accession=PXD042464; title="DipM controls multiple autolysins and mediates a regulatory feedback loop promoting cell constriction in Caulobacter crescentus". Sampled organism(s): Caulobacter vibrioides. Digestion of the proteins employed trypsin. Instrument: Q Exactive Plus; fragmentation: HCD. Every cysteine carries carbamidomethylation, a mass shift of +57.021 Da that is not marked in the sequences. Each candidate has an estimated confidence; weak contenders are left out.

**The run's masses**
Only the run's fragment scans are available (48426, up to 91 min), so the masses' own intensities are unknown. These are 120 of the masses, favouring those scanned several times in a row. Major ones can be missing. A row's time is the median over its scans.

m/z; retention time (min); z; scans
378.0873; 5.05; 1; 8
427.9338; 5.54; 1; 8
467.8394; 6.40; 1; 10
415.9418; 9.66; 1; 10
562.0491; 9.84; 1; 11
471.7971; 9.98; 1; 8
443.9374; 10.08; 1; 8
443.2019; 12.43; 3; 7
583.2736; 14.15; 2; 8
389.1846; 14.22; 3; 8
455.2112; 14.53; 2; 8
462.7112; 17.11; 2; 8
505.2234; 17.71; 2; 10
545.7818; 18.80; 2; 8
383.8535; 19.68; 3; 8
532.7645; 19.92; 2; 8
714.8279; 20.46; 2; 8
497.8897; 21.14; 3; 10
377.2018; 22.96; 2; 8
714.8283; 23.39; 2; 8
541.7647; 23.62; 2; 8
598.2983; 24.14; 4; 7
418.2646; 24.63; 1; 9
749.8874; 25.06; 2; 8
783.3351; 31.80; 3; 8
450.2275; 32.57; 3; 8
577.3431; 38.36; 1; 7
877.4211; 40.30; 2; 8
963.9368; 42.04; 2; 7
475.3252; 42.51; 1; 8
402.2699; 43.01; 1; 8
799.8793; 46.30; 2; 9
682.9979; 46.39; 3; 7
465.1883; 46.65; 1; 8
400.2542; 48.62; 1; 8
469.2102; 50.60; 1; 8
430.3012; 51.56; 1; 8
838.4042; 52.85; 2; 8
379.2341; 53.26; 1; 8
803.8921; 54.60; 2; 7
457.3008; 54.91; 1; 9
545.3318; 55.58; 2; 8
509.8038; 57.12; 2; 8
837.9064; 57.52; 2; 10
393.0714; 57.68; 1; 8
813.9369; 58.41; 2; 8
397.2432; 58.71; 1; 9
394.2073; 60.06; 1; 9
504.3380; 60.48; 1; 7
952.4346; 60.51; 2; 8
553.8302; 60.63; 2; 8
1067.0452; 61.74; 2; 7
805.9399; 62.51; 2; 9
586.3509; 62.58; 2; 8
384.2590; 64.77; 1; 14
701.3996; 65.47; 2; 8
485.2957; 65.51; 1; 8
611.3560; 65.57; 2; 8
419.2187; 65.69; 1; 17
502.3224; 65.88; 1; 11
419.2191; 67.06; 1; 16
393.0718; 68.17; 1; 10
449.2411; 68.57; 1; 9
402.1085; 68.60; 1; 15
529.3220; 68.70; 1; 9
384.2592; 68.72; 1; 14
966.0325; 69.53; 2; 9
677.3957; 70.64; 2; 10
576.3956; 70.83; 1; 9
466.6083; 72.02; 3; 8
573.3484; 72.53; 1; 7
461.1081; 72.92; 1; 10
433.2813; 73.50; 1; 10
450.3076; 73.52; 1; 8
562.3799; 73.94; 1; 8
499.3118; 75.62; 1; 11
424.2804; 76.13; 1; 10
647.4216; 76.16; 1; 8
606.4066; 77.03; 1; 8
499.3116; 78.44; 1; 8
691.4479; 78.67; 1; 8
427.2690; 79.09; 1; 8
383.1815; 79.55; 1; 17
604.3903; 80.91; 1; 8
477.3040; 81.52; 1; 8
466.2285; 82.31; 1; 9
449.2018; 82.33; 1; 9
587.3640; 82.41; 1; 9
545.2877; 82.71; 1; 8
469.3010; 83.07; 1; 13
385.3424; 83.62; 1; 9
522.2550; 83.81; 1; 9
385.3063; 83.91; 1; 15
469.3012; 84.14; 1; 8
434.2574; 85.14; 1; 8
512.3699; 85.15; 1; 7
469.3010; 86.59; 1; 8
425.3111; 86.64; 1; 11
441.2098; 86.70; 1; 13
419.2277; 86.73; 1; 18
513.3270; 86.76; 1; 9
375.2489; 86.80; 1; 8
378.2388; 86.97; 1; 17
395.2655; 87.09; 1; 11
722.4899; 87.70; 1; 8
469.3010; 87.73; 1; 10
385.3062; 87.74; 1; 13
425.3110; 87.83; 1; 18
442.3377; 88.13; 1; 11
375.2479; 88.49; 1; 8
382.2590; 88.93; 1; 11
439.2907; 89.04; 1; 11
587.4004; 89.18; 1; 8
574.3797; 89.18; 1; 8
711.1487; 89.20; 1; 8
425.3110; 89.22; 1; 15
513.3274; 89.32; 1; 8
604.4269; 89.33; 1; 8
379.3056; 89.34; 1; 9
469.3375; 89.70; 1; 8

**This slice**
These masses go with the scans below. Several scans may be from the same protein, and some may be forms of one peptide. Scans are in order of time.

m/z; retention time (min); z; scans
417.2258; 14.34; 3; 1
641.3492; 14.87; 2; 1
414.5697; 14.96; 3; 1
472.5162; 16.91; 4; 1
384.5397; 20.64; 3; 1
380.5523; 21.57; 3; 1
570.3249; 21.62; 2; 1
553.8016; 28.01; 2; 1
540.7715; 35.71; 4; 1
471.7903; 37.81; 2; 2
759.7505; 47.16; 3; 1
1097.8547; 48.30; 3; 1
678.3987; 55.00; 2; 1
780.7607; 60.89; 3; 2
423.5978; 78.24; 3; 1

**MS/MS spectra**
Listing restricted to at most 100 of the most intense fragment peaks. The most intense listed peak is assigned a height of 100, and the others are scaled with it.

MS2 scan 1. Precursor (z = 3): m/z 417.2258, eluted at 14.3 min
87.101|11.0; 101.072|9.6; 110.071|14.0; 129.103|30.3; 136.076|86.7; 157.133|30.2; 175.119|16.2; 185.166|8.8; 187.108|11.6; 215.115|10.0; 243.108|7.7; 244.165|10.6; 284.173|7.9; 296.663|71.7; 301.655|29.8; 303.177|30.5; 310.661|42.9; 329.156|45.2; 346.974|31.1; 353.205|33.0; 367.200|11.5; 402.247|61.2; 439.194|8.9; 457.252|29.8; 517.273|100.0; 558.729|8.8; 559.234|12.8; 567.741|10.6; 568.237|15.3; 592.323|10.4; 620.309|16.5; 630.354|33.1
Peptide: RGDKYIDVAGR
Confidence: 99%
Other contenders: none close
Ions assigned:
| m/z | ion |
|---|---|
| 175.119 | y1 |
| 303.177 | y3 |
| 402.247 | y4 |
| 517.273 | y5 |
| 630.354 | y6 |
| 329.156 | b3 |
| 457.252 | b4 |
| 620.309 | b5 |
| 310.661 | b5 2+ |
| 367.200 | b6 2+ |
| 215.115 | y2-NH3 |
| 301.655 | b5-H2O 2+ |
| 592.323 | a5 |
| 136.076 | Imm-Y |

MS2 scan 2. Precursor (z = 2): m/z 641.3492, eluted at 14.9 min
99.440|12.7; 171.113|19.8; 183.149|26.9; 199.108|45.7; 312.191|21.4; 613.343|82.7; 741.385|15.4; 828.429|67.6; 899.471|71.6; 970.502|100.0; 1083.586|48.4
Peptide: TPIAASQPAAAQR
Confidence: 90%
Other contenders: none close
Ions assigned:
| m/z | ion |
|---|---|
| 613.343 | y6 |
| 828.429 | y8 |
| 899.471 | y9 |
| 970.502 | y10 |
| 1083.586 | y11 |
| 199.108 | b2 |
| 312.191 | b3 |
| 171.113 | a2 |

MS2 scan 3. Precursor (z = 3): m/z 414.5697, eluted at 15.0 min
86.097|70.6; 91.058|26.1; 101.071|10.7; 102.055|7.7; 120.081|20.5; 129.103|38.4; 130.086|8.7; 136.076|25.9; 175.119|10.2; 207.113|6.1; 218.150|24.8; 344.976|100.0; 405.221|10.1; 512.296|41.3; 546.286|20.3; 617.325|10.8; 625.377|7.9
Peptide: RVAGQLAAAADAK
Confidence: 90%
Other contenders: none close
Ions assigned:
| m/z | ion |
|---|---|
| 218.150 | y2 |
| 546.286 | y6 |
| 617.325 | y7 |
| 512.296 | b5 |
| 625.377 | b6 |
| 129.103 | y1-H2O |
| 130.086 | y1-NH3 |
| 120.081 | b2-NH3 2+ |
| 86.097 | Imm-L/I |
| 101.071 | Imm-Q |

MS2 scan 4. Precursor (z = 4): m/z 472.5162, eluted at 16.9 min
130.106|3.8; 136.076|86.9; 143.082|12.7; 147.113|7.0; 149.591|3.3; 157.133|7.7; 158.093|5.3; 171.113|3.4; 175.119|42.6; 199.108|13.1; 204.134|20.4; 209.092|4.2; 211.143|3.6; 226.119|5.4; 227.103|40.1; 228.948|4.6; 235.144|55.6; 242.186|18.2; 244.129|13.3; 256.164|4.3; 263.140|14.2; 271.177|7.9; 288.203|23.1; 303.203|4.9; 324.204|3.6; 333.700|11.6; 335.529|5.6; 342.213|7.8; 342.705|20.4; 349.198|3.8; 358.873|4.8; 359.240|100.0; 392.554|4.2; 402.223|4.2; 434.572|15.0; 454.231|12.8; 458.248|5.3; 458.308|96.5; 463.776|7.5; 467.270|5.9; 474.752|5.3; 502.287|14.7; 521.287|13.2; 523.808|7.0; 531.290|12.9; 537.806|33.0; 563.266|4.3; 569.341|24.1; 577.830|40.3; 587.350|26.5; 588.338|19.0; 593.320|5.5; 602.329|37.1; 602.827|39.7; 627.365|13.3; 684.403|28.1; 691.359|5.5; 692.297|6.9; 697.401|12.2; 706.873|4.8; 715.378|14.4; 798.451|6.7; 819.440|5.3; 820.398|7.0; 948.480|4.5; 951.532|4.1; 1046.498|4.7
Peptide: AALKKPEAHGAEPEVALR
Confidence: 99%
Other contenders: none close
Ions assigned:
| m/z | ion |
|---|---|
| 175.119 | y1 |
| 288.203 | y2 |
| 359.240 | y3 |
| 458.308 | y4 |
| 587.350 | y5 |
| 684.403 | y6 |
| 342.705 | y6 2+ |
| 143.082 | b2 |
| 256.164 | b3 |
| 502.287 | b10 2+ |
| 537.806 | b11 2+ |
| 358.873 | b11 3+ |
| 602.329 | b12 2+ |
| 715.378 | b14 2+ |
| 158.093 | y1-NH3 |
| 271.177 | y2-NH3 |
| 342.213 | y3-NH3 |
| 569.341 | y5-H2O |
| 333.700 | y6-H2O 2+ |
| 593.320 | b12-H2O 2+ |
| 171.113 | int. VA |
| 199.108 | int. PE-CO |
| 209.092 | int. PE-H2O |
| 227.103 | int. PE |
| 242.186 | int. LK |
| 602.827 | b12 2+ isotope |

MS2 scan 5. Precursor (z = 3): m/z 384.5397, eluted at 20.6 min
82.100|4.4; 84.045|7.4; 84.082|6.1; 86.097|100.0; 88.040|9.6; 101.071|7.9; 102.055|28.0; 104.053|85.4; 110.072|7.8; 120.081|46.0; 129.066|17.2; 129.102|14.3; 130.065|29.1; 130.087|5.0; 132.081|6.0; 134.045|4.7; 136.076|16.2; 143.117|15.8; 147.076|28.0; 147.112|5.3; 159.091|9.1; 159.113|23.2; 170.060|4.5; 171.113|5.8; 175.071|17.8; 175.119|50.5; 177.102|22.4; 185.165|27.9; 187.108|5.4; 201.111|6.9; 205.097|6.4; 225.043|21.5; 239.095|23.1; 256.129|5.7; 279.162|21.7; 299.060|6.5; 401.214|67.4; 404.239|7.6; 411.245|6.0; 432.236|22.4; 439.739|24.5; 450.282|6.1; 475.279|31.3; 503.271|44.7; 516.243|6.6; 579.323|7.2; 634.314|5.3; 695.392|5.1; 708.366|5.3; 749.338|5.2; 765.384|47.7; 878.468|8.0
Peptide: SSVIGEEFRK
Confidence: 99%
Other contenders: none close
Ions assigned:
| m/z | ion |
|---|---|
| 147.112 | y1 |
| 450.282 | y3 |
| 579.323 | y4 |
| 708.366 | y5 |
| 765.384 | y6 |
| 878.468 | y7 |
| 439.739 | y7 2+ |
| 175.071 | b2 |
| 129.102 | y1-H2O |
| 130.087 | y1-NH3 |
| 256.129 | b3-H2O |
| 147.076 | a2 |
| 84.045 | Imm-E-H2O |
| 84.082 | Imm-K-NH3 |
| 86.097 | Imm-L/I |
| 102.055 | Imm-E |
| 120.081 | Imm-F |
Likely also present: RGFAAMDPER, 3+, precursor 383.85. Ions: y1 175.119, y3 401.214, b4 432.236, b5 503.271, y4 516.243, b6 634.314, b7 749.338

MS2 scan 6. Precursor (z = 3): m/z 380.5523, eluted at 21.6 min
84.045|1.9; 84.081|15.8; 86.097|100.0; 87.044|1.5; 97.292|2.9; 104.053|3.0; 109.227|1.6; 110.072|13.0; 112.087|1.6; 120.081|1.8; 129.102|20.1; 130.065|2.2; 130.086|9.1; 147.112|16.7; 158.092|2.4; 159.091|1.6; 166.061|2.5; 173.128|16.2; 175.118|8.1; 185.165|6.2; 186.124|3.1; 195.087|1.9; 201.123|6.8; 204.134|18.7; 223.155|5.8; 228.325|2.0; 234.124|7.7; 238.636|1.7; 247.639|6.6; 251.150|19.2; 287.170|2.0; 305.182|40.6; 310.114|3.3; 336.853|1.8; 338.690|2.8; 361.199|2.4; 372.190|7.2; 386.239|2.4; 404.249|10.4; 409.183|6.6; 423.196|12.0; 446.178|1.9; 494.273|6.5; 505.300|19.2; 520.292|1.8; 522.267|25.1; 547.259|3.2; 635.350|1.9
Peptide: LHGDVLTVTGK
Confidence: 99%
Other contenders: none close
Ions assigned:
| m/z | ion |
|---|---|
| 147.112 | y1 |
| 204.134 | y2 |
| 305.182 | y3 |
| 404.249 | y4 |
| 505.300 | y5 |
| 251.150 | b2 |
| 423.196 | b4 |
| 522.267 | b5 |
| 635.350 | b6 |
| 129.102 | y1-H2O |
| 130.086 | y1-NH3 |
| 186.124 | y2-H2O |
| 287.170 | y3-H2O |
| 386.239 | y4-H2O |
| 223.155 | a2 |
| 494.273 | a5 |
| 173.128 | int. TV-CO |
| 195.087 | int. HG |
| 201.123 | int. TV |
| 310.114 | int. HGD |
| 409.183 | int. HGDV |
| 84.081 | Imm-K-NH3 |
| 86.097 | Imm-L/I |
| 110.072 | Imm-H |

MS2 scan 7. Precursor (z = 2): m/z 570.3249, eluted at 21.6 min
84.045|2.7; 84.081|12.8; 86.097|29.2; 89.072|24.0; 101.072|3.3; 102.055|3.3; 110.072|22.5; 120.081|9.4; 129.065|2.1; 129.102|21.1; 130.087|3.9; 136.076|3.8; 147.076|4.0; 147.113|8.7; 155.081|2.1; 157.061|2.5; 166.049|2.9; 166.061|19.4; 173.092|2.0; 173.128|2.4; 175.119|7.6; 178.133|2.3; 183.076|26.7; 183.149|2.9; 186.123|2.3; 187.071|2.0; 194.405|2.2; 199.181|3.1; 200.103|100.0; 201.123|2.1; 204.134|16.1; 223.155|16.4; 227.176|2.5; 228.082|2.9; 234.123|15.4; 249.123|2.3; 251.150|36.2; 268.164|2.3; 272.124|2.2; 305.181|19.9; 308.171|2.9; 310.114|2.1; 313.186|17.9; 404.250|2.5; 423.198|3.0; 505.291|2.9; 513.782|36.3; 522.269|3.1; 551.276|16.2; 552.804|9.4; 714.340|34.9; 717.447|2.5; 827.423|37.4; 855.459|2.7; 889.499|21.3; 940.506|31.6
The same neutral mass as scan 6, in a different charge state and at about the same time. Shared peaks include that scan's b2, b4, b5, y1, y2, y3 and y4.
Peptide: LHGDVLTVTGK
Confidence: 99%
Other contenders: none close
Ions assigned:
| m/z | ion |
|---|---|
| 147.113 | y1 |
| 204.134 | y2 |
| 305.181 | y3 |
| 404.250 | y4 |
| 717.447 | y7 |
| 889.499 | y9 |
| 513.782 | y10 2+ |
| 251.150 | b2 |
| 308.171 | b3 |
| 423.198 | b4 |
| 522.269 | b5 |
| 129.102 | y1-H2O |
| 130.087 | y1-NH3 |
| 186.123 | y2-H2O |
| 223.155 | a2 |
| 272.124 | int. GDV |
| 310.114 | int. HGD |
| 84.081 | Imm-K-NH3 |
| 86.097 | Imm-L/I |
| 110.072 | Imm-H |
Likely also present: AQILYSTTSR, 2+, precursor 570.31. Ions: y1 175.119, b2 200.103, b3 313.186, y5 551.276, y6 714.340, y7 827.423, y8 940.506

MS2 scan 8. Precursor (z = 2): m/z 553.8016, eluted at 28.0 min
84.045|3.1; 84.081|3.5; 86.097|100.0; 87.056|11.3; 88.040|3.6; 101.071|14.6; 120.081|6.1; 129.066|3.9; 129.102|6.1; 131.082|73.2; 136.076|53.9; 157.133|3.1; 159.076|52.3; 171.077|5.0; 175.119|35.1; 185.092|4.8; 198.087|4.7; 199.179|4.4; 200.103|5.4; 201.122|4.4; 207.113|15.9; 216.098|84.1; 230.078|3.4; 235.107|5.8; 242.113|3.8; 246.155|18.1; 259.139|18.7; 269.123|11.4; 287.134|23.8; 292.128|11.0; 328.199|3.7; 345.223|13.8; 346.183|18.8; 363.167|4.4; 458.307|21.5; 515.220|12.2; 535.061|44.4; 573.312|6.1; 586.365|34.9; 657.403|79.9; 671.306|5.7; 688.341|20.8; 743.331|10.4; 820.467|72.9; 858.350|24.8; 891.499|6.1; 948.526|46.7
Peptide: no reliable match

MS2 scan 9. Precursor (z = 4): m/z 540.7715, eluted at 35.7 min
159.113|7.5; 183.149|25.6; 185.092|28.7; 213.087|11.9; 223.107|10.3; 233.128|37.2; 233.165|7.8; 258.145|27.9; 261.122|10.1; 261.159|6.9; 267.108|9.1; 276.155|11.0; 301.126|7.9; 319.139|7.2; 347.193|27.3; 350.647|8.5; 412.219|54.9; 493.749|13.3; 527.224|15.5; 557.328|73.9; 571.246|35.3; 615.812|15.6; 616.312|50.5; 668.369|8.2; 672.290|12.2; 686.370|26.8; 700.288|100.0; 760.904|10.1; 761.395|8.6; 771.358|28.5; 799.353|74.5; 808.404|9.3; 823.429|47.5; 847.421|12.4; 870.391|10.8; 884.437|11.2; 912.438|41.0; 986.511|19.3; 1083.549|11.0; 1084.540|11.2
Peptide: ETSDREVIFPYHEPLAEK
Confidence: 90%
Other contenders: none close
Ions assigned:
| m/z | ion |
|---|---|
| 276.155 | y2 |
| 347.193 | y3 |
| 557.328 | y5 |
| 686.370 | y6 |
| 823.429 | y7 |
| 412.219 | y7 2+ |
| 493.749 | y8 2+ |
| 1083.549 | y9 |
| 615.812 | y10 2+ |
| 258.145 | y2-H2O |
| 213.087 | b2-H2O |
| 571.246 | b5-H2O |
| 700.288 | b6-H2O |
| 350.647 | b6-H2O 2+ |
| 799.353 | b7-H2O |
| 912.438 | b8-H2O |
| 233.128 | int. PY-CO |
| 233.165 | int. IF-CO |
| 261.122 | int. PY |
| 261.159 | int. IF |
| 267.108 | int. HE |
| 527.224 | int. PYHE |

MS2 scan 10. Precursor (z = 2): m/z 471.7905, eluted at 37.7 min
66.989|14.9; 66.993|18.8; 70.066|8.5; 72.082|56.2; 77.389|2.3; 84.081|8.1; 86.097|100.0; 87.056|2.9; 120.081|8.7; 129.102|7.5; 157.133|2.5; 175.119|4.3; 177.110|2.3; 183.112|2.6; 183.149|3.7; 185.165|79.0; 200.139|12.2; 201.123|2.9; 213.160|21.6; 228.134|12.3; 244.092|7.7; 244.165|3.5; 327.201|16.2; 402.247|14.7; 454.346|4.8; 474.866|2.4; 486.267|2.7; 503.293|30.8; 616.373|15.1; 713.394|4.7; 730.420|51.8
Peptide: VINLTGLGR
Confidence: 99%
Other contenders: none close
Ions assigned:
| m/z | ion |
|---|---|
| 175.119 | y1 |
| 402.247 | y4 |
| 503.293 | y5 |
| 616.373 | y6 |
| 730.420 | y7 |
| 213.160 | b2 |
| 327.201 | b3 |
| 486.267 | y5-NH3 |
| 713.394 | y7-NH3 |
| 185.165 | a2 |
| 200.139 | int. IN-CO |
| 228.134 | int. IN |
| 72.082 | Imm-V |
| 86.097 | Imm-L/I |
| 87.056 | Imm-N |

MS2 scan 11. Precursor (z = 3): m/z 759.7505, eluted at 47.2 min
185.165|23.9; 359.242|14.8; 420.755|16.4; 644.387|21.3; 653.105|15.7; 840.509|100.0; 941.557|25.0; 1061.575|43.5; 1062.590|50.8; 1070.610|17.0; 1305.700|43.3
Peptide: PKHLEVVTSDTETPVWVALR
Confidence: 90%
Other contenders: none close
Ions assigned:
| m/z | ion |
|---|---|
| 359.242 | y3 |
| 644.387 | y5 |
| 840.509 | y7 |
| 420.755 | y7 2+ |
| 941.557 | y8 |
| 1070.610 | y9 |

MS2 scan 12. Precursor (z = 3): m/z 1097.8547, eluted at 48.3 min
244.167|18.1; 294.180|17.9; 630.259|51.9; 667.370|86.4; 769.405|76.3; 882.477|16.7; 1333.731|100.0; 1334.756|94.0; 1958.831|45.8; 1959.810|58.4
Peptide: SQGDRDEAAEEAVAAEAEEPPVSALPGEELPK
Confidence: 60%
Other contenders: none close
Ions assigned:
| m/z | ion |
|---|---|
| 244.167 | y2 |
| 769.405 | y7 |
| 1333.731 | y13 |
| 667.370 | y13 2+ |
| 630.259 | b12 2+ |
| 1958.831 | b19 |
| 294.180 | int. PPV |

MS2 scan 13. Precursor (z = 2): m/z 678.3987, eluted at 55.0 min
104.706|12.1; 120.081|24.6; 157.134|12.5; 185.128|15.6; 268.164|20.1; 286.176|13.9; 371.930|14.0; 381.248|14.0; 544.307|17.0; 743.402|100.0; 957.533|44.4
Peptide: ALTITIPAELASR
Confidence: 90%
Other contenders: none close
Ions assigned:
| m/z | ion |
|---|---|
| 743.402 | y7 |
| 957.533 | y9 |
| 185.128 | b2 |
| 286.176 | b3 |
| 268.164 | b3-H2O |
| 381.248 | b4-H2O |
| 157.134 | a2 |

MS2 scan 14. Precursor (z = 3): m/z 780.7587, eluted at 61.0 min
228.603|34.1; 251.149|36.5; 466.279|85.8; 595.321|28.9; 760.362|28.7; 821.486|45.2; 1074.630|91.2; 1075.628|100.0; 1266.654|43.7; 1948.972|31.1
Peptide: HLPVTFGLDASQPGVLIEPPRP
Confidence: 60%
Other contenders: none close
Ions assigned:
| m/z | ion |
|---|---|
| 466.279 | y4 |
| 595.321 | y5 |
| 821.486 | y7 |
| 1074.630 | y10 |
| 251.149 | b2 |
| 1266.654 | b12 |
| 1075.628 | y10 isotope |

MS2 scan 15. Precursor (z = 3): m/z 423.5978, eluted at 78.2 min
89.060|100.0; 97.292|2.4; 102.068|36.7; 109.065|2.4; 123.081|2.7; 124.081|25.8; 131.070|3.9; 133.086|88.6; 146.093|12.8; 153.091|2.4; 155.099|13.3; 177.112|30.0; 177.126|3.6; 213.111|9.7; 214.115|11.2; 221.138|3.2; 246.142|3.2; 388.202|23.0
Peptide: no peptide assigned

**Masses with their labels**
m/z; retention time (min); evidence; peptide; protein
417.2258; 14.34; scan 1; RGDKYIDVAGR; Glutamate--cysteine ligase (A0A0H3CDJ0)
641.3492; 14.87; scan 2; TPIAASQPAAAQR; ftsK
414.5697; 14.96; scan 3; RVAGQLAAAADAK; zitP
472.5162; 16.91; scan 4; AALKKPEAHGAEPEVALR; zitP
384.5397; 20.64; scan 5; SSVIGEEFRK; xylD
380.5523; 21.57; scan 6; LHGDVLTVTGK; xylD
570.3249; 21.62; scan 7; LHGDVLTVTGK; xylD
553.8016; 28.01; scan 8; unknown; -
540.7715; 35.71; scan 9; ETSDREVIFPYHEPLAEK; xylD
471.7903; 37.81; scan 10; VINLTGLGR; TonB-dependent receptor (A0A0H3CBS1)
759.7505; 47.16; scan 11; PKHLEVVTSDTETPVWVALR; Serine acetyltransferase (A0A0H3CBB9)
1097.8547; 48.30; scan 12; SQGDRDEAAEEAVAAEAEEPPVSALPGEELPK (uncertain); zitP, if the peptide is right
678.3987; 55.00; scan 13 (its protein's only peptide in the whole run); ALTITIPAELASR; relB3 (rests on one peptide)
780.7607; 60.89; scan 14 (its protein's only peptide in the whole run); HLPVTFGLDASQPGVLIEPPRP (uncertain); JmjC domain-containing protein (A0A0H3CBW1), if the peptide is right (rests on one peptide)
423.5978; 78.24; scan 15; unknown; -

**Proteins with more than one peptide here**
- Scans 3 and 4: 2 peptides of Zinc-finger pilus regulatory protein ZitP (zitP, A0A0H3CAB7). These scans cover residues 214-226 and 265-282 of its 319 residues. Scan 12 may belong here too.
- Scans 5, 6, 7 and 9: 3 peptides of D-xylonate dehydratase (xylD, Q9A9Z2). These scans cover residues 346-356, 366-383 and 401-410 of its 595 residues.